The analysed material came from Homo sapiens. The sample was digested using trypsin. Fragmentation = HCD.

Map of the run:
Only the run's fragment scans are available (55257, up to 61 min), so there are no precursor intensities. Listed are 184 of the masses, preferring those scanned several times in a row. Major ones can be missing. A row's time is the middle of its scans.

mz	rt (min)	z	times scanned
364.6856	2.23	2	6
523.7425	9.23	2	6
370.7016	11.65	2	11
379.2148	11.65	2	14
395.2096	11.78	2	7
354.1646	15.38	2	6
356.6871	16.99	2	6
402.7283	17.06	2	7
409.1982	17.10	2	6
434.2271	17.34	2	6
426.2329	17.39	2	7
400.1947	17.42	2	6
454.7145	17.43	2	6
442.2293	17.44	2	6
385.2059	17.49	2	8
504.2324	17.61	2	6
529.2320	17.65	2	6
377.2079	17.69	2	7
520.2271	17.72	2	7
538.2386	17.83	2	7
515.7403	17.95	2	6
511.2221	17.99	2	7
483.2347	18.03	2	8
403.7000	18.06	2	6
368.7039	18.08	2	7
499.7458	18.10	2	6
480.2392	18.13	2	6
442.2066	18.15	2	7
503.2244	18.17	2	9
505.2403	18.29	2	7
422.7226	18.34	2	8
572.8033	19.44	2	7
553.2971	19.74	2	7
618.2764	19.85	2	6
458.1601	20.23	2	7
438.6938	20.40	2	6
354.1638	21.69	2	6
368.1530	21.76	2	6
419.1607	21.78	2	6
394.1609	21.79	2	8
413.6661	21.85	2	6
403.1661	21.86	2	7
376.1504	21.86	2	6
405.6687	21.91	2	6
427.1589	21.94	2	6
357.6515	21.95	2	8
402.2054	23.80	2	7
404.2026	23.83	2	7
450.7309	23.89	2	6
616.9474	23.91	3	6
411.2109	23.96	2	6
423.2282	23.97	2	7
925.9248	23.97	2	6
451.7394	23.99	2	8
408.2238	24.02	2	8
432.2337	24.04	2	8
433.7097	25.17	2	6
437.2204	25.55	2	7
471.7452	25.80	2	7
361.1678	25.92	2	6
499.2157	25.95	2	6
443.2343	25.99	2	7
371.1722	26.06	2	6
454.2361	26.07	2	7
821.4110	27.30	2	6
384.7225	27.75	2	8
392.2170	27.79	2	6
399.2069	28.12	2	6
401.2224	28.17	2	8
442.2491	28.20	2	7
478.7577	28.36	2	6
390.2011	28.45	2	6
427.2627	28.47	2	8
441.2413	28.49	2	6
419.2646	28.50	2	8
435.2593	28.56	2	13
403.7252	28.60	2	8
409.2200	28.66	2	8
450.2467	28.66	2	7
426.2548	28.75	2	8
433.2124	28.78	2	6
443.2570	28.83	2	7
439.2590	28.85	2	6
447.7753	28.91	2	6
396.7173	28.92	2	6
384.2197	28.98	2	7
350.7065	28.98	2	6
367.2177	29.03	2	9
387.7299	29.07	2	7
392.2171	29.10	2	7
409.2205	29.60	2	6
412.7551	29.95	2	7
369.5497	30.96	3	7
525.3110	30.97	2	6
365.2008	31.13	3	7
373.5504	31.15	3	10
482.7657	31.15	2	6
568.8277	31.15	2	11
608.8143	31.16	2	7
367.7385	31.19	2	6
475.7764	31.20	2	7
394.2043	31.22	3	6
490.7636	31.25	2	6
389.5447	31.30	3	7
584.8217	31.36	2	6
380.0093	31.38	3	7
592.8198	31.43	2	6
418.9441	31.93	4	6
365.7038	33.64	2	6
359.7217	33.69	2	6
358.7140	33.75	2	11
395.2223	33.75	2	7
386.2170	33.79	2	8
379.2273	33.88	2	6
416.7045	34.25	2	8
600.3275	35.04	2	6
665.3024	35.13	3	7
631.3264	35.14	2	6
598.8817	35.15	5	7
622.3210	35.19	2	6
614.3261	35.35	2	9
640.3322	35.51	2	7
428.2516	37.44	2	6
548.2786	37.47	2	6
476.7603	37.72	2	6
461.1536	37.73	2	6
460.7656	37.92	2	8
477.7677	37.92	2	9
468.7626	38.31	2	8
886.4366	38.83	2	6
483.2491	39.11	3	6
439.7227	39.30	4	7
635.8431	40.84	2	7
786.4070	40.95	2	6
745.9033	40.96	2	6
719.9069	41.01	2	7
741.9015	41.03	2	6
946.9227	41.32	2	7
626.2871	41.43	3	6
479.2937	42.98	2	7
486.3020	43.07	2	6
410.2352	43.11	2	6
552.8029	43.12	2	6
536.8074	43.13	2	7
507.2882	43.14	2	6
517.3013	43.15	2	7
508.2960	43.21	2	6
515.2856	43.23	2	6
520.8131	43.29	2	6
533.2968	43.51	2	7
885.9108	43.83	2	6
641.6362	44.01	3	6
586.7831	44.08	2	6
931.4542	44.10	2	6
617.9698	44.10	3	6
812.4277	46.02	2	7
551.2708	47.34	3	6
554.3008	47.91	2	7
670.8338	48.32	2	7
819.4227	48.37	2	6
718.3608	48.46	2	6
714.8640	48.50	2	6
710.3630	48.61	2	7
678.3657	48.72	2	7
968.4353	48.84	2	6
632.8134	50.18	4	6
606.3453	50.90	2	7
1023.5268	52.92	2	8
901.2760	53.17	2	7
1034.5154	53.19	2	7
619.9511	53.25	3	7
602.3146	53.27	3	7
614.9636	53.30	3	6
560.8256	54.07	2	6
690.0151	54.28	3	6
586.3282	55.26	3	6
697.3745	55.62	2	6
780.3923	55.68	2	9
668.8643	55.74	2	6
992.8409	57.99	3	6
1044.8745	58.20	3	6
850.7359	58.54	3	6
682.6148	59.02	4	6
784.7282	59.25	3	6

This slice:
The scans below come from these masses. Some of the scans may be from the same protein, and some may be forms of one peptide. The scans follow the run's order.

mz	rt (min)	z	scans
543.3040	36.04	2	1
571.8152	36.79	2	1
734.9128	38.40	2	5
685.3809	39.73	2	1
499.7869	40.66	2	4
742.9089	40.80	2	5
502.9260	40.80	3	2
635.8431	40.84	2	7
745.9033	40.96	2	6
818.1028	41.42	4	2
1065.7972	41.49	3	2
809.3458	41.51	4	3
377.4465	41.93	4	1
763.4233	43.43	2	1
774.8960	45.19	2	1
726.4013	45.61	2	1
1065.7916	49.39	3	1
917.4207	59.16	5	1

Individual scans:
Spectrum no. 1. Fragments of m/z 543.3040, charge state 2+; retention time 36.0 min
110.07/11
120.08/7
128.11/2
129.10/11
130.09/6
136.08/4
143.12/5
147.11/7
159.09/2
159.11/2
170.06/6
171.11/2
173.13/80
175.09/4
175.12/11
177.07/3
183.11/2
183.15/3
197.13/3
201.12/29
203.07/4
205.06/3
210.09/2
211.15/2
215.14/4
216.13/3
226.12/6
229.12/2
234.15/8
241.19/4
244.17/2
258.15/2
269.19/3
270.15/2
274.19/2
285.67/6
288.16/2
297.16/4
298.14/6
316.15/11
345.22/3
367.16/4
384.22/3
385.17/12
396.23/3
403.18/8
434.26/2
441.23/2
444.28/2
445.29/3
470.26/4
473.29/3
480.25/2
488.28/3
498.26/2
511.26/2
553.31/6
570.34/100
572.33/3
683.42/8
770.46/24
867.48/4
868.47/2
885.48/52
Explained peaks:
* 143.12 = int AV-28
* 171.11 = int AV
* 173.13 = a2
* 175.12 = y1
* 183.11 = b2-18
* 183.15 = int LP-28
* 201.12 = b2
* 203.07 = int DS
* 211.15 = int LP
* 226.12 = int PQ
* 229.12 = int LD
* 274.19 = y2
* 285.67 = y5^2+
* 288.16 = a3
* 297.16 = int PQA
* 298.14 = b3-18
* 316.15 = b3
* 345.22 = y3
* 385.17 = b4-18
* 396.23 = int PQAV
* 403.18 = b4
* 473.29 = y4
* 498.26 = b5-18
* 553.31 = y5-17
* 570.34 = y5
* 683.42 = y6
* 770.46 = y7
* 867.48 = y8-18
* 885.48 = y8
Peptide matches:
#1 SLDSLPQAVR (confident, 99%)

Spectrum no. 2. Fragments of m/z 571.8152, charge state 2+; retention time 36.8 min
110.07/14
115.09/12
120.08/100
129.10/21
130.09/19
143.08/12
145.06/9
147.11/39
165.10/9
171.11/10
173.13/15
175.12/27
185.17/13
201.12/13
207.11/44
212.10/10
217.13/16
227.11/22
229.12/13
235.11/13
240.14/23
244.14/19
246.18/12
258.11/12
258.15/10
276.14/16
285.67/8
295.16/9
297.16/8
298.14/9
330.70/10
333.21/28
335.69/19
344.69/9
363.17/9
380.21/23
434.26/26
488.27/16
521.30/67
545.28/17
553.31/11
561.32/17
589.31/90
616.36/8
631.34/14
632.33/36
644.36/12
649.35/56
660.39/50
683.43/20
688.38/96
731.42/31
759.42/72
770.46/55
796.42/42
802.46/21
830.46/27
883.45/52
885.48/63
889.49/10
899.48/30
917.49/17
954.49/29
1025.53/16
Compared with scan 1, the neutral mass is about 57.02 Da heavier. The peaks in common include scan 1's y1, y5^2+, y6, y7 and y8. Shifted by that mass: that scan's b2 to 258.15 (b3 here).
Explained peaks:
* 145.06 = b2
* 175.12 = y1
* 240.14 = b3-18
* 258.15 = b3
* 285.67 = y5^2+
* 553.31 = y5-17
* 683.43 = y6
* 770.46 = y7
* 885.48 = y8
Peptide matches:
#1 GSLDSLPQAVR (probable, 90%)

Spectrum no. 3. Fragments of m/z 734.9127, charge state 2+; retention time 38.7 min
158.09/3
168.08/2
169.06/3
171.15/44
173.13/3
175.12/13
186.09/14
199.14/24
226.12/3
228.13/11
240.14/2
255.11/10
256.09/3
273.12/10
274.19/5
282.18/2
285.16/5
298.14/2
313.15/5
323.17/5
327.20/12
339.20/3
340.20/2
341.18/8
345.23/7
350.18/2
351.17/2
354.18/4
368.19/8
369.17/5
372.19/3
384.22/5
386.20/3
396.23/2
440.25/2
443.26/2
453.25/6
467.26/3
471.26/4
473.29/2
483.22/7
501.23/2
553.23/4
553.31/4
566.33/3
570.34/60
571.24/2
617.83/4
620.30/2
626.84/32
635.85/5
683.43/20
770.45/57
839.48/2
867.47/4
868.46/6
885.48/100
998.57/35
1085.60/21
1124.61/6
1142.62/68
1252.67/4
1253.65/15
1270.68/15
Relative to scan 2, the neutral mass is about 326.19 Da heavier. The peaks in common include scan 2's y1, y6, y7 and y8. Moved by the same mass: that scan's b2 to 471.26 (b5 here).
Explained peaks:
* 158.09 = y1-17
* 171.15 = a2
* 175.12 = y1
* 186.09 = int QG
* 199.14 = b2
* 226.12 = int PQ
* 228.13 = int VQ
* 255.11 = int QGS-18
* 273.12 = int QGS
* 274.19 = y2
* 285.16 = int VQG
* 327.20 = b3
* 339.20 = int LPQ
* 345.23 = y3
* 372.19 = int VQGS
* 384.22 = b4
* 386.20 = int QGSL
* 396.23 = int PQAV
* 443.26 = a5
* 453.25 = b5-18
* 471.26 = b5
* 473.29 = y4
* 553.31 = y5-17
* 566.33 = b6-18
* 570.34 = y5
* 626.84 = y12-18^2+
* 635.85 = y12^2+
* 683.43 = y6
* 770.45 = y7
* 867.47 = y8-18
* 885.48 = y8
* 998.57 = y9
* 1085.60 = y10
* 1124.61 = b11
* 1142.62 = y11
* 1252.67 = y12-18
* 1253.65 = y12-17
* 1270.68 = y12
Peptide matches:
#1 VVQGSLDSLPQAVR (confident, 99%)

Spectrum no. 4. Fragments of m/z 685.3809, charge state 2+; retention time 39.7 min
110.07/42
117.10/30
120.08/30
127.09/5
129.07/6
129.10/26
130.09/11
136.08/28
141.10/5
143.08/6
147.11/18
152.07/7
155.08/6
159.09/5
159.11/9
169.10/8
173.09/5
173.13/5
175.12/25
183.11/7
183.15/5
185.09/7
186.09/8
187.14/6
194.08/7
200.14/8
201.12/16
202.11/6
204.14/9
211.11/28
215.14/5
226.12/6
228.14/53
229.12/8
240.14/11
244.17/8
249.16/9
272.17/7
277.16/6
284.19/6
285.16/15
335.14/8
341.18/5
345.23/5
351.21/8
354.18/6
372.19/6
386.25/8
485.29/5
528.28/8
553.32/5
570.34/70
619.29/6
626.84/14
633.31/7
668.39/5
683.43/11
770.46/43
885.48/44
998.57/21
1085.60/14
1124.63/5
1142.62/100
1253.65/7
Compared with scan 3, the neutral mass is about 99.06 Da lighter. Recurring here: that scan's y3, y5, y6, y7, y8, y9, y10 and y11. Shifted by that mass: that scan's b3 to 228.14 (b2 here), b4 to 285.16 (b3 here), b5 to 372.19 (b4 here).
Explained peaks:
* 173.13 = int SL-28
* 175.12 = y1
* 183.11 = int SL-18
* 186.09 = int QG
* 200.14 = a2
* 201.12 = int SL
* 211.11 = b2-17
* 226.12 = int PQ
* 228.14 = b2
* 229.12 = int LD
* 285.16 = b3
* 345.23 = y3
* 354.18 = b4-18
* 372.19 = b4
* 570.34 = y5
* 626.84 = y12-18^2+
* 683.43 = y6
* 770.46 = y7
* 885.48 = y8
* 998.57 = y9
* 1085.60 = y10
* 1142.62 = y11
* 1253.65 = y12-17
Peptide matches:
#1 VQGSLDSLPQAVR (confident, 99%)

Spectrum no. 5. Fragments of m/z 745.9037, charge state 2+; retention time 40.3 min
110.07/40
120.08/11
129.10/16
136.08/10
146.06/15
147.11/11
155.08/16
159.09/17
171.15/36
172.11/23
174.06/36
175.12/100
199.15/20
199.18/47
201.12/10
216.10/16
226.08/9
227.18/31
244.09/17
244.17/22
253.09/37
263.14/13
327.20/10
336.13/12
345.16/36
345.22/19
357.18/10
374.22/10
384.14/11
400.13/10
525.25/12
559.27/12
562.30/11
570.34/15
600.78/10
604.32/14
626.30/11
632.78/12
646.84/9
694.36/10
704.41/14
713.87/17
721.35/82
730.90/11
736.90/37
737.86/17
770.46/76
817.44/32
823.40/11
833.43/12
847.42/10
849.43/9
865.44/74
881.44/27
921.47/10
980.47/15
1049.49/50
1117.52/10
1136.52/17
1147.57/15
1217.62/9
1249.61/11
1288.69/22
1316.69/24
Against scan 3, the neutral mass is about 21.98 Da heavier. Recurring here: that scan's b2, b3, y1, y3, y5 and y7. Moved by the same mass, divided by the ion's charge: that scan's y12^2+ to 646.84.
Explained peaks:
* 171.15 = a2
* 175.12 = y1
* 199.15 = b2
* 327.20 = b3
* 345.22 = y3
* 570.34 = y5
* 646.84 = y12^2+
* 721.35 = b7
* 736.90 = precursor-18^2+
* 770.46 = y7
* 921.47 = b9
* 1147.57 = y11-17
* 1217.62 = b12
* 1288.69 = a13
* 1316.69 = b13
Peptide matches:
#1 VVQGSLDSLPQAVR plus a sodium ion in place of a proton (+21.982 Da), site not determined (probable, 90%)

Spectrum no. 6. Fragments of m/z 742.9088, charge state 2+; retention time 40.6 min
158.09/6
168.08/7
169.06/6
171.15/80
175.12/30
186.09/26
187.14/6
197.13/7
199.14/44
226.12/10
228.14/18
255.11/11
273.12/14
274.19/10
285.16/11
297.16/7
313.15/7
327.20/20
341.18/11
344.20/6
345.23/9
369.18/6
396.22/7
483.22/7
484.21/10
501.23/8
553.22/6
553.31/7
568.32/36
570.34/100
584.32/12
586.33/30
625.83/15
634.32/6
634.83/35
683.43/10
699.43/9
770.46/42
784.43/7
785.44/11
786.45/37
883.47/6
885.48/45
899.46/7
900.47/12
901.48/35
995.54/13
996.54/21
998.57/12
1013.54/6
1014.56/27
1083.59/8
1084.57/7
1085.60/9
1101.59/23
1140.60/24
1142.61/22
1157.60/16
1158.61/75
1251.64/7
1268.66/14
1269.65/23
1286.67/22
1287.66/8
Explained peaks: no assignments
Peptide matches: unknown

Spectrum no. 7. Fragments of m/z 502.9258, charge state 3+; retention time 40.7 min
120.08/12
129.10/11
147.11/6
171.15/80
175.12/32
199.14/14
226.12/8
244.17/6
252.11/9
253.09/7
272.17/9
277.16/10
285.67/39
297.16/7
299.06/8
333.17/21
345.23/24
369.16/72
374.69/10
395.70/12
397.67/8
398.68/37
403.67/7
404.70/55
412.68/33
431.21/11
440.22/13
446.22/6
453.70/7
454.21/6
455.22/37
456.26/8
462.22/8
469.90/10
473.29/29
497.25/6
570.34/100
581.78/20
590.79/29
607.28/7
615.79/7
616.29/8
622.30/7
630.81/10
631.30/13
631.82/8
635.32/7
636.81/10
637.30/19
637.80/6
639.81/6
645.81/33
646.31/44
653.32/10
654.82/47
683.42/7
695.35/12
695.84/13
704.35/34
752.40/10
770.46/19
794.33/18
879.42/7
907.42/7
Compared with scan 3, the neutral mass is about 37.94 Da heavier. The peaks in common include that scan's b2, y1, y3, y4, y5, y6 and y7. Moved by the same mass, divided by the ion's charge: scan 3's y12^2+ to 654.82.
Explained peaks:
* 171.15 = a2
* 175.12 = y1
* 199.14 = b2
* 226.12 = int PQ
* 277.16 = y5-17^2+
* 285.67 = y5^2+
* 297.16 = int PQA
* 345.23 = y3
* 453.70 = y8-17^2+
* 456.26 = y4-17
* 462.22 = y8^2+
* 469.90 = y13^3+
* 473.29 = y4
* 497.25 = precursor-17^3+
* 570.34 = y5
* 581.78 = y11-18^2+
* 590.79 = y11^2+
* 645.81 = y12-18^2+
* 646.31 = y12-17^2+
* 654.82 = y12^2+
* 683.42 = y6
* 695.35 = y13-18^2+
* 695.84 = y13-17^2+
* 704.35 = y13^2+
* 770.46 = y7
Peptide matches:
#1 VVQGSLDSLPQAVR and a calcium ion in place of two protons (+37.947 Da), position not fixed by the fragments (probable, 90%)

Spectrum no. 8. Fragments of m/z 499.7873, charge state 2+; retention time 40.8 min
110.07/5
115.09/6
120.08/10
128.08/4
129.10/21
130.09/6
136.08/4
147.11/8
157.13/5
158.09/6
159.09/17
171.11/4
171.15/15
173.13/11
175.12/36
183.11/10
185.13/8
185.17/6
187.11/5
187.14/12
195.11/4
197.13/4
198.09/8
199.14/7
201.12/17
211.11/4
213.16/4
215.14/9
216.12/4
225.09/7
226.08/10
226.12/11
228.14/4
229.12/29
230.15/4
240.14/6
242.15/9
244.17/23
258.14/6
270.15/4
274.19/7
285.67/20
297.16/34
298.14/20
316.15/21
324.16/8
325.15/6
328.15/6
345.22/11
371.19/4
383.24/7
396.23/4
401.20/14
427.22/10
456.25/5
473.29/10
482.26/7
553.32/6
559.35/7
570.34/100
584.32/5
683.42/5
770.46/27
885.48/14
Compared with scan 1, this peptide measures about 87.03 Da lighter. The peaks in common include that scan's y2, y3, y4, y5, y5^2+, y6, y7 and y8. Moved by the same mass: scan 1's b3 to 229.12 (b2 here), b4 to 316.15 (b3 here).
Explained peaks:
* 158.09 = y1-17
* 171.11 = int AV
* 175.12 = y1
* 201.12 = a2
* 211.11 = b2-18
* 226.12 = int PQ
* 229.12 = b2
* 274.19 = y2
* 285.67 = y5^2+
* 297.16 = int PQA
* 316.15 = b3
* 345.22 = y3
* 396.23 = int PQAV
* 473.29 = y4
* 553.32 = y5-17
* 570.34 = y5
* 683.42 = y6
* 770.46 = y7
* 885.48 = y8
Peptide matches:
#1 LDSLPQAVR (confident, 99%)

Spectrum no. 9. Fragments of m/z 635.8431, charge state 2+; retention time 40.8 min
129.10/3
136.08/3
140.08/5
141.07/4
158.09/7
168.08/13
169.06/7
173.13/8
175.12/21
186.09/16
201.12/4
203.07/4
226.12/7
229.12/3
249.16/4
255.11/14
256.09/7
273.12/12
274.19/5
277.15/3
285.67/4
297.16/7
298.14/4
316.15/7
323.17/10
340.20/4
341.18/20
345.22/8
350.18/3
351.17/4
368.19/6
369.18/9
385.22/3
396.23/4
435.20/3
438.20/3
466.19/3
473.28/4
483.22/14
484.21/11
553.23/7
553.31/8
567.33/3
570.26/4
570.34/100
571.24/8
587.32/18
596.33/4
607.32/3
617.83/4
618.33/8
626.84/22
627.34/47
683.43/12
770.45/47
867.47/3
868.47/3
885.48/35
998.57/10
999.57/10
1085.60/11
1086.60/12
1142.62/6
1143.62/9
Relative to scan 4, the neutral mass is about 99.08 Da lighter. Recurring here: scan 4's y1, y3, y5, y7, y8, y9, y10 and y11. Moved by the same mass: scan 4's b3 to 186.09 (b2 here), b4 to 273.12 (b3 here).
Explained peaks:
* 158.09 = a2
* 168.08 = b2-18
* 169.06 = b2-17
* 173.13 = int SL-28
* 175.12 = y1
* 186.09 = b2
* 201.12 = int SL
* 203.07 = int DS
* 226.12 = int PQ
* 229.12 = int LD
* 255.11 = b3-18
* 256.09 = b3-17
* 273.12 = b3
* 274.19 = y2
* 297.16 = int PQA
* 316.15 = int SLD
* 345.22 = y3
* 368.19 = b4-18
* 369.18 = b4-17
* 396.23 = int PQAV
* 473.28 = y4
* 483.22 = b5-18
* 484.21 = b5-17
* 553.31 = y5-17
* 570.34 = y5
* 571.24 = b6-17
* 626.84 = precursor-18^2+
* 770.45 = y7
* 867.47 = y8-18
* 885.48 = y8
* 998.57 = y9
* 999.57 = y9 isotope
* 1085.60 = y10
* 1086.60 = y10 isotope
* 1142.62 = y11
Peptide matches:
#1 QGSLDSLPQAVR (confident, 99%)

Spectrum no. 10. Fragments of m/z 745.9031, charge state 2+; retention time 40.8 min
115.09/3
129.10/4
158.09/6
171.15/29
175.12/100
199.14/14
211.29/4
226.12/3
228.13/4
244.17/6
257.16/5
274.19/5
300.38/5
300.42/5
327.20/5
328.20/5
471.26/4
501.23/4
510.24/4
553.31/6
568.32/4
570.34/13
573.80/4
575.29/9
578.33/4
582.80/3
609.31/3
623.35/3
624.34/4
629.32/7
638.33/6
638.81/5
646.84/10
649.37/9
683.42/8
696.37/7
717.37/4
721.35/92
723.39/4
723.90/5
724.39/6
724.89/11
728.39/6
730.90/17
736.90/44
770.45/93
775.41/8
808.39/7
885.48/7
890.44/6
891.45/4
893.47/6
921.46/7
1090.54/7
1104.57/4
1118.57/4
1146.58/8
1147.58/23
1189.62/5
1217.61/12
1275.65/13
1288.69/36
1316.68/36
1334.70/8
Same precursor as scan 5. Recurring here: scan 5's b7, b9, b12, b13, y1, y5, y7 and y12^2+.
Explained peaks:
* 158.09 = y1-17
* 171.15 = a2
* 175.12 = y1
* 199.14 = b2
* 226.12 = int PQ
* 228.13 = int VQ
* 257.16 = y2-17
* 274.19 = y2
* 327.20 = b3
* 328.20 = y3-17
* 471.26 = b5
* 553.31 = y5-17
* 570.34 = y5
* 573.80 = y11-18^2+
* 582.80 = y11^2+
* 638.33 = y12-17^2+
* 646.84 = y12^2+
* 683.42 = y6
* 696.37 = y13^2+
* 721.35 = b7
* 736.90 = precursor-18^2+
* 770.45 = y7
* 808.39 = b8
* 890.44 = y8-17
* 893.47 = a9
* 921.46 = b9
* 1090.54 = y10-17
* 1146.58 = b11
* 1147.58 = y11-17
* 1189.62 = a12
* 1217.61 = b12
* 1275.65 = y12-17
* 1288.69 = a13
* 1316.68 = b13
Peptide matches:
#1 VVQGSLDSLPQAVR, carrying a sodium ion in place of a proton (+21.982 Da) at an undetermined site (probable, 90%)

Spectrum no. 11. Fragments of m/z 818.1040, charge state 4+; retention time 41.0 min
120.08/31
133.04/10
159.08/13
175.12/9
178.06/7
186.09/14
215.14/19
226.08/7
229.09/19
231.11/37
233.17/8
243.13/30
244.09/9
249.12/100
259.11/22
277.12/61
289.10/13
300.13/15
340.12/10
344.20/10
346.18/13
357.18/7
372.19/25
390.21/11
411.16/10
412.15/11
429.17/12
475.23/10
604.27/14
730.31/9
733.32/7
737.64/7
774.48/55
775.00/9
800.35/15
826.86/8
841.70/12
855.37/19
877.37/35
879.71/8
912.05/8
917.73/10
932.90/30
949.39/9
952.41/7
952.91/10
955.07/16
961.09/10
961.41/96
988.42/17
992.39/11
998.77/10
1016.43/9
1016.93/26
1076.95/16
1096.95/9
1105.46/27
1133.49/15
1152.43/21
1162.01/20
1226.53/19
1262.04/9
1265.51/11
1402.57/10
Explained peaks:
* 120.08 = F immonium
* 133.04 = C(cam) immonium
* 175.12 = y1
* 186.09 = int NA
* 215.14 = int LE-28
* 226.08 = int EN-18
* 229.09 = int NN
* 243.13 = int LE
* 244.09 = int EN
* 249.12 = a2
* 259.11 = b2-18
* 277.12 = b2
* 289.10 = int C[Carbamidomethyl]Q
* 300.13 = int NNA
* 346.18 = y3
* 357.18 = int LEN
* 372.19 = b3-18
* 390.21 = b3
* 429.17 = int ENNA
* 475.23 = y4
* 604.27 = y5
* 730.31 = b6-17
* 733.32 = y6
* 775.00 = y19^3+
* 841.70 = y21^3+
* 855.37 = y14^2+
* 877.37 = y8
* 879.71 = y22^3+
* 917.73 = y23^3+
* 952.41 = y16-18^2+
* 952.91 = y16-17^2+
* 961.41 = y16^2+
* 992.39 = y9
* 1016.43 = y17-18^2+
* 1016.93 = y17-17^2+
* 1096.95 = y18-17^2+
* 1105.46 = y18^2+
* 1152.43 = y10
* 1162.01 = y19^2+
* 1226.53 = y20^2+
* 1262.04 = y21^2+
* 1265.51 = y11
* 1402.57 = y12
Peptide matches:
#1 EFLENNAELC[Carbamidomethyl]QPDH[Carbamidomethyl]IHIC[Carbamidomethyl]DGSEEENGR (possible, 45%)
#2 EFLENNAE[Carbamidomethyl]LC[Carbamidomethyl]QPDHIHIC[Carbamidomethyl]DGSEEENGR (unlikely, 15%)
#3 EFLENNAELC[Carbamidomethyl]QPD[Carbamidomethyl]HIHIC[Carbamidomethyl]DGSEEENGR (unlikely, 5%)
#4 another sequence or form (unlikely, 35%)

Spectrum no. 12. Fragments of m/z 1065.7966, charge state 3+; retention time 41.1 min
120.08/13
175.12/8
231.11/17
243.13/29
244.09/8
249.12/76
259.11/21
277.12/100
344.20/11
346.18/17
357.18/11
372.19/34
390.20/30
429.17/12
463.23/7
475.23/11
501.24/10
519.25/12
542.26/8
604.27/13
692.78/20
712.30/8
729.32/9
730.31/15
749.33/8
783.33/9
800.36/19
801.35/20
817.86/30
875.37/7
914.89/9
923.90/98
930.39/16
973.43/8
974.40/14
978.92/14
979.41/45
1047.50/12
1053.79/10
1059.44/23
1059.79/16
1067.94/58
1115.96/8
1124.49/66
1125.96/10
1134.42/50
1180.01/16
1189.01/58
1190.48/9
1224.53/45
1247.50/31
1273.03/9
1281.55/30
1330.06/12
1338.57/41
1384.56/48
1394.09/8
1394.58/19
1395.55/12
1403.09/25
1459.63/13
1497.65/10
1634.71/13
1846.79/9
Explained peaks:
* 120.08 = F immonium
* 175.12 = y1
* 243.13 = int LE
* 244.09 = int EN
* 249.12 = a2
* 259.11 = b2-18
* 277.12 = b2
* 346.18 = y3
* 357.18 = int LEN
* 372.19 = b3-18
* 390.20 = b3
* 463.23 = int PDHI
* 475.23 = y4
* 501.24 = b4-18
* 519.25 = b4
* 604.27 = y5
* 692.78 = y12-18^2+
* 712.30 = b6-18
* 730.31 = b6
* 749.33 = y13-18^2+
* 783.33 = b7-18
* 801.35 = b7
* 817.86 = y14-18^2+
* 875.37 = y15-18^2+
* 923.90 = y16-18^2+
* 930.39 = b8
* 1059.79 = precursor-18^3+
* 1067.94 = y18-18^2+
* 1124.49 = y19-18^2+
* 1134.42 = y10-18
* 1180.01 = b20-17^2+
* 1189.01 = y20-18^2+
* 1224.53 = y21-18^2+
* 1247.50 = y11-18
* 1273.03 = y22-18^2+
* 1330.06 = y23-18^2+
* 1384.56 = y12-18
* 1394.58 = y24-18^2+
* 1497.65 = y13-18
* 1634.71 = y14-18
* 1846.79 = y16-18
Peptide matches:
#1 EFLENN[Ammonia-loss]AELC[Carbamidomethyl]QPDHIHIC[Carbamidomethyl]DGSEEENGR (unlikely, 15%)
#2 EFLEN[Ammonia-loss]NAELC[Carbamidomethyl]QPDHIHIC[Carbamidomethyl]DGSEEENGR (unlikely, 15%)
#3 another sequence or form (likely, 70%)

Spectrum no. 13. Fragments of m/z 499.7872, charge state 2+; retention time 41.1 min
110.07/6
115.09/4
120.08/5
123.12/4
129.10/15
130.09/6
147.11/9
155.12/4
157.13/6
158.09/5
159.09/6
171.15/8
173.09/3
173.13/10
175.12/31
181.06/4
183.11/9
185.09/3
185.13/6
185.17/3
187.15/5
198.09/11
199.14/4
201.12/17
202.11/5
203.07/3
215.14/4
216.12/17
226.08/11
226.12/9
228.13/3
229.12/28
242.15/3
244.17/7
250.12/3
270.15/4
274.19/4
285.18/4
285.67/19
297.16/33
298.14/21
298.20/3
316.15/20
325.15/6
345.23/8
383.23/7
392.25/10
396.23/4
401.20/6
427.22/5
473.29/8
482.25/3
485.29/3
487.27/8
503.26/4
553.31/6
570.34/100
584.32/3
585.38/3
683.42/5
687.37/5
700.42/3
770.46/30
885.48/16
The same precursor as scan 8 and at about the same time. Recurring here: scan 8's y2, y3, y4, y5, y5^2+, y6, y7 and y8.
Explained peaks:
* 158.09 = y1-17
* 175.12 = y1
* 201.12 = a2
* 203.07 = int DS
* 226.12 = int PQ
* 229.12 = b2
* 274.19 = y2
* 285.67 = y5^2+
* 297.16 = int PQA
* 316.15 = b3
* 345.23 = y3
* 396.23 = int PQAV
* 473.29 = y4
* 553.31 = y5-17
* 570.34 = y5
* 683.42 = y6
* 770.46 = y7
* 885.48 = y8
Peptide matches:
#1 LDSLPQAVR (confident, 99%)

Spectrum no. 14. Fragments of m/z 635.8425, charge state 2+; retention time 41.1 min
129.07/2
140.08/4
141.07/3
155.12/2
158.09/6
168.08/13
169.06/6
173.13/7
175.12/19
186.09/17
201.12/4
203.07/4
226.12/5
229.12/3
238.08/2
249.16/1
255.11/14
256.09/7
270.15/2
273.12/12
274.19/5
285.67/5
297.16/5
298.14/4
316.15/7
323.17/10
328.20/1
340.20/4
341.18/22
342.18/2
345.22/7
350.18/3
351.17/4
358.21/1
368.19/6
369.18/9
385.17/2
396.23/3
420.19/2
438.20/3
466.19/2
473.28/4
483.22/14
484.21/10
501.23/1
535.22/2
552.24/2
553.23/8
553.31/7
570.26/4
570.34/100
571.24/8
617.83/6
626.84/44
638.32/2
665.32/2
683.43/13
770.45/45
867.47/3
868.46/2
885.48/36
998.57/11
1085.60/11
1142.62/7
Same precursor as scan 9 and at about the same time. The peaks in common include scan 9's y3, y4, y5, y7, y8, y9, y10 and y11.
Explained peaks:
* 158.09 = a2
* 168.08 = b2-18
* 169.06 = b2-17
* 173.13 = int SL-28
* 175.12 = y1
* 186.09 = b2
* 201.12 = int SL
* 203.07 = int DS
* 226.12 = int PQ
* 229.12 = int LD
* 255.11 = b3-18
* 256.09 = b3-17
* 273.12 = b3
* 274.19 = y2
* 297.16 = int PQA
* 298.14 = int SLD-18
* 316.15 = int SLD
* 328.20 = y3-17
* 345.22 = y3
* 368.19 = b4-18
* 369.18 = b4-17
* 396.23 = int PQAV
* 473.28 = y4
* 483.22 = b5-18
* 484.21 = b5-17
* 501.23 = b5
* 553.31 = y5-17
* 570.26 = b6-18
* 570.34 = y5
* 571.24 = b6-17
* 626.84 = precursor-18^2+
* 770.45 = y7
* 867.47 = y8-18
* 885.48 = y8
* 998.57 = y9
* 1085.60 = y10
* 1142.62 = y11
Peptide matches:
#1 QGSLDSLPQAVR (confident, 99%)

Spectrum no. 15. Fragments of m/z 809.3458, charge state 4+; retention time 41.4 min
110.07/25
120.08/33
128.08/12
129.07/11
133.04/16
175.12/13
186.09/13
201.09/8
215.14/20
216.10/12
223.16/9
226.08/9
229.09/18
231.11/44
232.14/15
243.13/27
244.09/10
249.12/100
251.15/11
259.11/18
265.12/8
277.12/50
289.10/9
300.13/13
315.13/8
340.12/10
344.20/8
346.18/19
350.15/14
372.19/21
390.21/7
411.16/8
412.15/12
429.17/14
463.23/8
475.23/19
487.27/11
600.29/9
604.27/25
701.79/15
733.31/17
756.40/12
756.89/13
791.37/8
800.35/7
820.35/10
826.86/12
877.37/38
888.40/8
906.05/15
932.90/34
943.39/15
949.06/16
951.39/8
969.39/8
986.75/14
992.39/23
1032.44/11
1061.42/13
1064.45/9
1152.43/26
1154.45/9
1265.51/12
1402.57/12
Explained peaks:
* 110.07 = H immonium
* 120.08 = F immonium
* 133.04 = C(cam) immonium
* 175.12 = y1
* 186.09 = int NA
* 215.14 = int LE-28
* 216.10 = int EN-28
* 223.16 = int HI-28
* 226.08 = int EN-18
* 229.09 = int NN
* 232.14 = y2
* 243.13 = int LE
* 244.09 = int EN
* 249.12 = a2
* 251.15 = int HI
* 259.11 = b2-18
* 265.12 = int E[Cation:Na]L
* 277.12 = b2
* 289.10 = int C[Carbamidomethyl]Q
* 300.13 = int NNA
* 346.18 = y3
* 350.15 = int PDH
* 372.19 = b3-18
* 390.21 = b3
* 429.17 = int ENNA
* 463.23 = int PDHI
* 475.23 = y4
* 600.29 = int PDHIH
* 604.27 = y5
* 701.79 = y12^2+
* 733.31 = y6
* 820.35 = y7
* 826.86 = y14^2+
* 877.37 = y8
* 906.05 = y23^3+
* 932.90 = y16^2+
* 949.06 = y24^3+
* 951.39 = b8-18
* 969.39 = b8
* 986.75 = y25^3+
* 992.39 = y9
* 1152.43 = y10
* 1265.51 = y11
* 1402.57 = y12
Peptide matches:
#1 EFLENNAELC[Carbamidomethyl]QPDHIHIC[Carbamidomethyl]DGSEEENGR and a sodium ion in place of a proton (+21.982 Da), position not fixed by the fragments (probable, 90%)

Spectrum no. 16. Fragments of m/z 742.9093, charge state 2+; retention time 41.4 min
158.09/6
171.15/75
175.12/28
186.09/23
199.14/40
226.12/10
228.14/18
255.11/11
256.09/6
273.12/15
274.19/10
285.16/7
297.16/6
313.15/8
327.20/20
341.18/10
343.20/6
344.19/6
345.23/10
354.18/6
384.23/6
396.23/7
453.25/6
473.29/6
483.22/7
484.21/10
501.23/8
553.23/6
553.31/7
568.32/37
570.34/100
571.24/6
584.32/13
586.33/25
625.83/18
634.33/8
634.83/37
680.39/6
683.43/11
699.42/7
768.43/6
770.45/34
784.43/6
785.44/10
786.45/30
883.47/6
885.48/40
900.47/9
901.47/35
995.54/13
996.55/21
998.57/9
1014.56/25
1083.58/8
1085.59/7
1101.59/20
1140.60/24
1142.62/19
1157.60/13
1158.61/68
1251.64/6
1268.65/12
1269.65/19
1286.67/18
Explained peaks: no assignments
Peptide matches: none found

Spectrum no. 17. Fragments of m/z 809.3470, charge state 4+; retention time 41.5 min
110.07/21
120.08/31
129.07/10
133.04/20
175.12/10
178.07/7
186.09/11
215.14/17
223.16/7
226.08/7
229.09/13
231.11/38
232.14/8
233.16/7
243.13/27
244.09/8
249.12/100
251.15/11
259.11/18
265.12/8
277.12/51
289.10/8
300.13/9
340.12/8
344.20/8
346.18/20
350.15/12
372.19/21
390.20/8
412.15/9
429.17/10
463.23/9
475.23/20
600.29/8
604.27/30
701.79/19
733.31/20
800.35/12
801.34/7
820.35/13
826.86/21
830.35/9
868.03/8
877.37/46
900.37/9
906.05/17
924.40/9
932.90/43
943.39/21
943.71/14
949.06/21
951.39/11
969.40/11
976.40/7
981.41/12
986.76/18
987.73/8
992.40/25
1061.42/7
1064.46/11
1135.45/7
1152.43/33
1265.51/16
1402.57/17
The same precursor as scan 15 and at about the same time. Shared peaks include scan 15's y11, y12, y12^2+, y14^2+, y16^2+, y23^3+, y24^3+ and y25^3+.
Explained peaks:
* 110.07 = H immonium
* 120.08 = F immonium
* 133.04 = C(cam) immonium
* 175.12 = y1
* 186.09 = int NA
* 215.14 = int LE-28
* 223.16 = int HI-28
* 226.08 = int EN-18
* 229.09 = int NN
* 232.14 = y2
* 243.13 = int LE
* 244.09 = int EN
* 249.12 = a2
* 251.15 = int HI
* 259.11 = b2-18
* 265.12 = int E[Cation:Na]L
* 277.12 = b2
* 289.10 = int C[Carbamidomethyl]Q
* 300.13 = int NNA
* 346.18 = y3
* 350.15 = int PDH
* 372.19 = b3-18
* 390.20 = b3
* 429.17 = int ENNA
* 463.23 = int PDHI
* 475.23 = y4
* 600.29 = int PDHIH
* 604.27 = y5
* 701.79 = y12^2+
* 733.31 = y6
* 800.35 = b7-18
* 801.34 = b7-17
* 820.35 = y7
* 826.86 = y14^2+
* 868.03 = y22^3+
* 877.37 = y8
* 906.05 = y23^3+
* 924.40 = y16-17^2+
* 932.90 = y16^2+
* 949.06 = y24^3+
* 951.39 = b8-18
* 969.40 = b8
* 986.76 = y25^3+
* 992.40 = y9
* 1152.43 = y10
* 1265.51 = y11
* 1402.57 = y12
Peptide matches:
#1 EFLENNAELC[Carbamidomethyl]QPDHIHIC[Carbamidomethyl]DGSEEENGR + a sodium ion in place of a proton (+21.982 Da) (site open) (probable, 90%)

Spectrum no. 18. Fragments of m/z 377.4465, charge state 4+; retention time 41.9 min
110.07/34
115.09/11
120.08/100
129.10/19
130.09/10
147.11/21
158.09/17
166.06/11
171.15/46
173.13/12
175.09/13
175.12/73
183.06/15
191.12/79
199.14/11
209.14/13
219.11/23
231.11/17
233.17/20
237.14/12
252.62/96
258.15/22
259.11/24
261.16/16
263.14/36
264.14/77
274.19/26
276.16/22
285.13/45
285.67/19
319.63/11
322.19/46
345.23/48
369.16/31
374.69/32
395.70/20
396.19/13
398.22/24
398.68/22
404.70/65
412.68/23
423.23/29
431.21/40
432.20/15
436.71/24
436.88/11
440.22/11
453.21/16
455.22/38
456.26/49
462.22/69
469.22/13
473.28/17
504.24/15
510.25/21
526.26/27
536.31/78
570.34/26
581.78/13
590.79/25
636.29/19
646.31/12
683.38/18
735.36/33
The same neutral mass as scan 7, in a different charge state. Recurring here: scan 7's b2, y1, y3, y4, y5, y5^2+, y8^2+ and y11^2+.
Explained peaks:
* 158.09 = y1-17
* 171.15 = a2
* 175.12 = y1
* 199.14 = b2
* 258.15 = int GSL
* 274.19 = y2
* 285.67 = y5^2+
* 345.23 = y3
* 453.21 = y8-18^2+
* 456.26 = y4-17
* 462.22 = y8^2+
* 473.28 = y4
* 510.25 = y9-17^2+
* 570.34 = y5
* 581.78 = y11-18^2+
* 590.79 = y11^2+
* 646.31 = y12-17^2+
Peptide matches:
#1 VVQGSLDSLPQAVR + a calcium ion in place of two protons (+37.947 Da) (site open) (probable, 90%)

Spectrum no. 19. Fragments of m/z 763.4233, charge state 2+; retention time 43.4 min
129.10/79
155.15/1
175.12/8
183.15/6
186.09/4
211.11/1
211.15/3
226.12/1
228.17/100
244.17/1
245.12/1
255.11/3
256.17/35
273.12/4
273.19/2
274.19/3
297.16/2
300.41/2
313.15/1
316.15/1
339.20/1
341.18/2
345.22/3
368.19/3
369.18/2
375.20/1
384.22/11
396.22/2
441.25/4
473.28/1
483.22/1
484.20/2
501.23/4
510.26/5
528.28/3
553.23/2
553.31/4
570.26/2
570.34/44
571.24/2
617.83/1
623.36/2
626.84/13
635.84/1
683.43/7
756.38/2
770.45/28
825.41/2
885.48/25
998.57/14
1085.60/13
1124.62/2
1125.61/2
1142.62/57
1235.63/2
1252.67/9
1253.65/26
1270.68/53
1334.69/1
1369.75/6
Against scan 3, the neutral mass is about 57.02 Da heavier. Shared peaks include scan 3's y5, y7, y8, y9, y10, y11, y12 and y12^2+. Shifted by that mass: scan 3's b2 to 256.17, b3 to 384.22, b4 to 441.25, b5 to 528.28.
Explained peaks:
* 129.10 = a1
* 175.12 = y1
* 183.15 = int LP-28
* 186.09 = int QG
* 211.15 = int LP
* 226.12 = int PQ
* 228.17 = a2
* 255.11 = int QGS-18
* 256.17 = b2
* 273.12 = int QGS
* 274.19 = y2
* 297.16 = int PQA
* 316.15 = int SLD
* 339.20 = int LPQ
* 345.22 = y3
* 384.22 = b3
* 396.22 = int PQAV
* 441.25 = b4
* 473.28 = y4
* 510.26 = b5-18
* 528.28 = b5
* 553.31 = y5-17
* 570.34 = y5
* 623.36 = b6-18
* 626.84 = y12-18^2+
* 635.84 = y12^2+
* 770.45 = y7
* 825.41 = b8-18
* 885.48 = y8
* 998.57 = y9
* 1085.60 = y10
* 1124.62 = y11-18
* 1142.62 = y11
* 1235.63 = b12-17
* 1253.65 = y12-17
* 1270.68 = y12
* 1334.69 = b13-17
* 1369.75 = y13
Peptide matches:
#1 [Carbamidomethyl]-VVQGSLDSLPQAVR (likely, 80%)
#2 another sequence or form (unlikely, 20%)

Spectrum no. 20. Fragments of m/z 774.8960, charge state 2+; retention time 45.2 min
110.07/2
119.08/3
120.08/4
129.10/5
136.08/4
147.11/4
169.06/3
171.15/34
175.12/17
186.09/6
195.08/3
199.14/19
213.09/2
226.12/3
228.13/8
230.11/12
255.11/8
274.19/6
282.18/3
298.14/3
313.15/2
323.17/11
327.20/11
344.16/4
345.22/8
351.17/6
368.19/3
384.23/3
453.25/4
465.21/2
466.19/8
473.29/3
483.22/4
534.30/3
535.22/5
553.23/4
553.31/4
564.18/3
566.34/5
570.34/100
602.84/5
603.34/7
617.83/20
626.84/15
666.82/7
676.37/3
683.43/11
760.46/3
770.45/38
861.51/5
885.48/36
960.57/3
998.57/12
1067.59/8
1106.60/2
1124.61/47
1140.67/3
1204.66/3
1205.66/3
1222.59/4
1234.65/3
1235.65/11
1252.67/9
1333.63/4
Against scan 3, the neutral mass is about 79.97 Da heavier. Recurring here: scan 3's y1, y2, y3, y4, y5, y7, y8 and y9. Shifted by that mass: scan 3's y11 to 1222.59.
Explained peaks:
* 171.15 = a2
* 175.12 = y1
* 186.09 = int QG
* 199.14 = b2
* 226.12 = int PQ
* 228.13 = int VQ
* 274.19 = y2
* 327.20 = b3
* 345.22 = y3
* 384.23 = b4
* 453.25 = b5-98
* 473.29 = y4
* 534.30 = y10-98^2+
* 553.31 = y5-17
* 566.34 = b6-98
* 570.34 = y5
* 626.84 = y12-98^2+
* 666.82 = y12-18^2+
* 676.37 = y13-98^2+
* 770.45 = y7
* 885.48 = y8
* 998.57 = y9
* 1067.59 = y10-98
* 1106.60 = b11-98
* 1124.61 = y11-98
* 1222.59 = y11
* 1252.67 = y12-98
* 1333.63 = y12-17
Peptide matches:
#1 VVQGS[Phospho]LDSLPQAVR (confident, 99%)

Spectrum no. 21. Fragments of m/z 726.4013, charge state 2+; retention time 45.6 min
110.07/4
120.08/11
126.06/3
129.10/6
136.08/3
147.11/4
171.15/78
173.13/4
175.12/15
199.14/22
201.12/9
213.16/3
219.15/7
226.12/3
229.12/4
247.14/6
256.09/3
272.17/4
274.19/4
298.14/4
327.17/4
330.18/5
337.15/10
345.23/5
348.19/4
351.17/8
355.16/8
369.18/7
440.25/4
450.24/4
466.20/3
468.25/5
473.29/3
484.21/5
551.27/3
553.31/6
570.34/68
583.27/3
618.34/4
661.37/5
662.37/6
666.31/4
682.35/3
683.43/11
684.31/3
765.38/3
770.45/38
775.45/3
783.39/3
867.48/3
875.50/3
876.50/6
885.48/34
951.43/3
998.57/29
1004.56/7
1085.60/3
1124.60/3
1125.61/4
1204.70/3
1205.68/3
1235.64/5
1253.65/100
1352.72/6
Against scan 3, the neutral mass is about 17.02 Da lighter. The peaks in common include scan 3's y3, y4, y5, y6, y7, y8, y9 and y10. Shifted by that mass: scan 3's y12 to 1253.65.
Explained peaks:
* 171.15 = a2
* 173.13 = int SL-28
* 175.12 = y1
* 199.14 = b2
* 201.12 = int SL
* 226.12 = int PQ
* 229.12 = int LD
* 256.09 = int Q[Ammonia-loss]GS
* 274.19 = y2
* 345.23 = y3
* 355.16 = int VQ[Ammonia-loss]GS
* 369.18 = int Q[Ammonia-loss]GSL
* 473.29 = y4
* 553.31 = y5-17
* 570.34 = y5
* 682.35 = b7
* 683.43 = y6
* 770.45 = y7
* 867.48 = y8-18
* 885.48 = y8
* 998.57 = y9
* 1085.60 = y10
* 1124.60 = y11-18
* 1125.61 = y11-18 isotope
* 1235.64 = y12-18
* 1253.65 = y12
* 1352.72 = y13
Peptide matches:
#1 VVQ[Ammonia-loss]GSLDSLPQAVR (likely, 75%)
#2 another sequence or form (unlikely, 25%)

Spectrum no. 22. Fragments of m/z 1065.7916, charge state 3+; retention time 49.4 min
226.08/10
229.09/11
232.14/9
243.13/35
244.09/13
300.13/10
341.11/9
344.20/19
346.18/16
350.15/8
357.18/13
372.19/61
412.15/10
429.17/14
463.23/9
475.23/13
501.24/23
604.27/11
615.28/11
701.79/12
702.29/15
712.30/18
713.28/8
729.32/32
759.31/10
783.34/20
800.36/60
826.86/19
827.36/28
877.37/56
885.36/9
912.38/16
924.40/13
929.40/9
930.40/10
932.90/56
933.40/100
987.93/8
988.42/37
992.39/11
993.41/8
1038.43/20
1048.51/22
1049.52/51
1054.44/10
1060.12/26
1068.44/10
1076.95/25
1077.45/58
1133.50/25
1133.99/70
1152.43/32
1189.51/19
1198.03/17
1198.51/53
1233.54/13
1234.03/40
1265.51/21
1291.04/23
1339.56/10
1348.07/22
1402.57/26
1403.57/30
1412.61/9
Compared with scan 15, this peptide measures about 39.00 Da lighter. Shared peaks include scan 15's y8, y9, y10, y11, y12, y12^2+, y14^2+ and y16^2+.
Explained peaks:
* 226.08 = int EN-18
* 232.14 = y2
* 243.13 = int LE
* 244.09 = int EN
* 341.11 = int ENN[Ammonia-loss]
* 346.18 = y3
* 350.15 = int PDH
* 357.18 = int LEN
* 372.19 = b3-18
* 412.15 = int ENN[Ammonia-loss]A
* 463.23 = int PDHI
* 475.23 = y4
* 501.24 = b4-18
* 604.27 = y5
* 615.28 = b5-18
* 701.79 = y12^2+
* 702.29 = y12^2+ isotope
* 712.30 = b6-18
* 713.28 = b6-17
* 783.34 = b7-18
* 826.86 = y14^2+
* 827.36 = y14^2+ isotope
* 877.37 = y8
* 912.38 = b8-18
* 924.40 = y16-17^2+
* 932.90 = y16^2+
* 933.40 = y16^2+ isotope
* 987.93 = y17-18^2+
* 988.42 = y17-17^2+
* 992.39 = y9
* 1060.12 = precursor-17^3+
* 1068.44 = y18-17^2+
* 1076.95 = y18^2+
* 1077.45 = y18^2+ isotope
* 1152.43 = y10
* 1189.51 = y20-17^2+
* 1233.54 = y21^2+
* 1265.51 = y11
* 1402.57 = y12
* 1403.57 = y24^2+
Peptide matches:
#1 EFLENN[Ammonia-loss]AELC[Carbamidomethyl]QPDHIHIC[Carbamidomethyl]DGSEEENGR (possible, 60%)
#2 EFLEN[Ammonia-loss]NAELC[Carbamidomethyl]QPDHIHIC[Carbamidomethyl]DGSEEENGR (unlikely, 15%)
#3 another sequence or form (unlikely, 25%)

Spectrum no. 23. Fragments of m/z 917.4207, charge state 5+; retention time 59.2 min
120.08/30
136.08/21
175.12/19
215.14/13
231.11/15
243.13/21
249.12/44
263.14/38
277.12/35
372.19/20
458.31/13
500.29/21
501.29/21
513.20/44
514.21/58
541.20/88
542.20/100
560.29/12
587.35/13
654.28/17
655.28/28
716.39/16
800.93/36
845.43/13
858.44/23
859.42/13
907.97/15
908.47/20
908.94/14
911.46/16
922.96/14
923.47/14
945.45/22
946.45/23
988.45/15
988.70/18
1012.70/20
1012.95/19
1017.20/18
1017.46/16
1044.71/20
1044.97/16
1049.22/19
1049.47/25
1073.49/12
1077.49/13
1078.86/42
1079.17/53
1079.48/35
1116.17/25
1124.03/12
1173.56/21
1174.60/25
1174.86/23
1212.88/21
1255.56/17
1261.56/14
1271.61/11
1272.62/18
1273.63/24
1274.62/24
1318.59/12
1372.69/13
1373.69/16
Explained peaks:
* 120.08 = F immonium
* 175.12 = y1
* 249.12 = a2
* 277.12 = b2
* 372.19 = b3-18
* 458.31 = y4
* 501.29 = int HIHI
* 587.35 = y5
* 716.39 = y6
* 800.93 = y14^2+
* 845.43 = y7
* 858.44 = y15^2+
* 922.96 = y16^2+
* 1124.03 = y20^2+
* 1174.86 = y30^3+
* 1255.56 = y32^3+
* 1261.56 = y22^2+
* 1274.62 = y11
Peptide matches:
#1 EFLENNAELC[Carbamidomethyl]QPDHIHIC[Carbamidomethyl]DGSEEEN[Deamidated]GRLLGQMEEEGILR as its M+1 isotope (probable, 90%)

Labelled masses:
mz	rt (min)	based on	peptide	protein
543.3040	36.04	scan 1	SLDSLPQAVR	PCK1
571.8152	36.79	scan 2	GSLDSLPQAVR	PCK1
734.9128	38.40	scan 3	VVQGSLDSLPQAVR	PCK1
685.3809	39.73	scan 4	VQGSLDSLPQAVR	PCK1
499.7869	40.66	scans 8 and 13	LDSLPQAVR	PCK1
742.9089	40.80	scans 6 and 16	unknown	-
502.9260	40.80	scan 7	VVQGSLDSLPQAVR, carrying a calcium ion in place of two protons (+37.947 Da) at an undetermined site	PCK1
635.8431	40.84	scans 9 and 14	QGSLDSLPQAVR	PCK1
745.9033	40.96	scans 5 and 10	VVQGSLDSLPQAVR, carrying a sodium ion in place of a proton (+21.982 Da) at an undetermined site	PCK1
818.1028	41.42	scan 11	EFLENNAELC[Carbamidomethyl]QPDH[Carbamidomethyl]IHIC[Carbamidomethyl]DGSEEENGR (only a guess)	PCK1, if the peptide is right
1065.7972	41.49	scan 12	EFLENN[Ammonia-loss]AELC[Carbamidomethyl]QPDHIHIC[Carbamidomethyl]DGSEEENGR (only a guess)	PCK1, if the peptide is right
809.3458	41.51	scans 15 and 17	EFLENNAELC[Carbamidomethyl]QPDHIHIC[Carbamidomethyl]DGSEEENGR, carrying a sodium ion in place of a proton (+21.982 Da) at an undetermined site	PCK1
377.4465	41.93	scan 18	VVQGSLDSLPQAVR plus a calcium ion in place of two protons (+37.947 Da), site not determined	PCK1
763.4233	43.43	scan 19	[Carbamidomethyl]-VVQGSLDSLPQAVR (uncertain)	PCK1, if the peptide is right
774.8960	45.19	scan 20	VVQGS[Phospho]LDSLPQAVR	PCK1
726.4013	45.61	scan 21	VVQ[Ammonia-loss]GSLDSLPQAVR (uncertain)	PCK1, if the peptide is right
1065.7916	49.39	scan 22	EFLENN[Ammonia-loss]AELC[Carbamidomethyl]QPDHIHIC[Carbamidomethyl]DGSEEENGR (uncertain)	PCK1, if the peptide is right
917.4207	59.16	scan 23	EFLENNAELC[Carbamidomethyl]QPDHIHIC[Carbamidomethyl]DGSEEEN[Deamidated]GRLLGQMEEEGILR as its M+1 isotope	PCK1

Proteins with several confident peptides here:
- Scans 1, 2, 3, 4, 5, 7, 8, 9, 10, 13, 14, 15, 17, 18, 20 and 23: 8 peptides of Phosphoenolpyruvate carboxykinase, cytosolic [GTP] (PCK1, P35558). These scans cover residues 15-67 of its 622 residues. Scans 11, 12, 19, 21 and 22 may belong here too.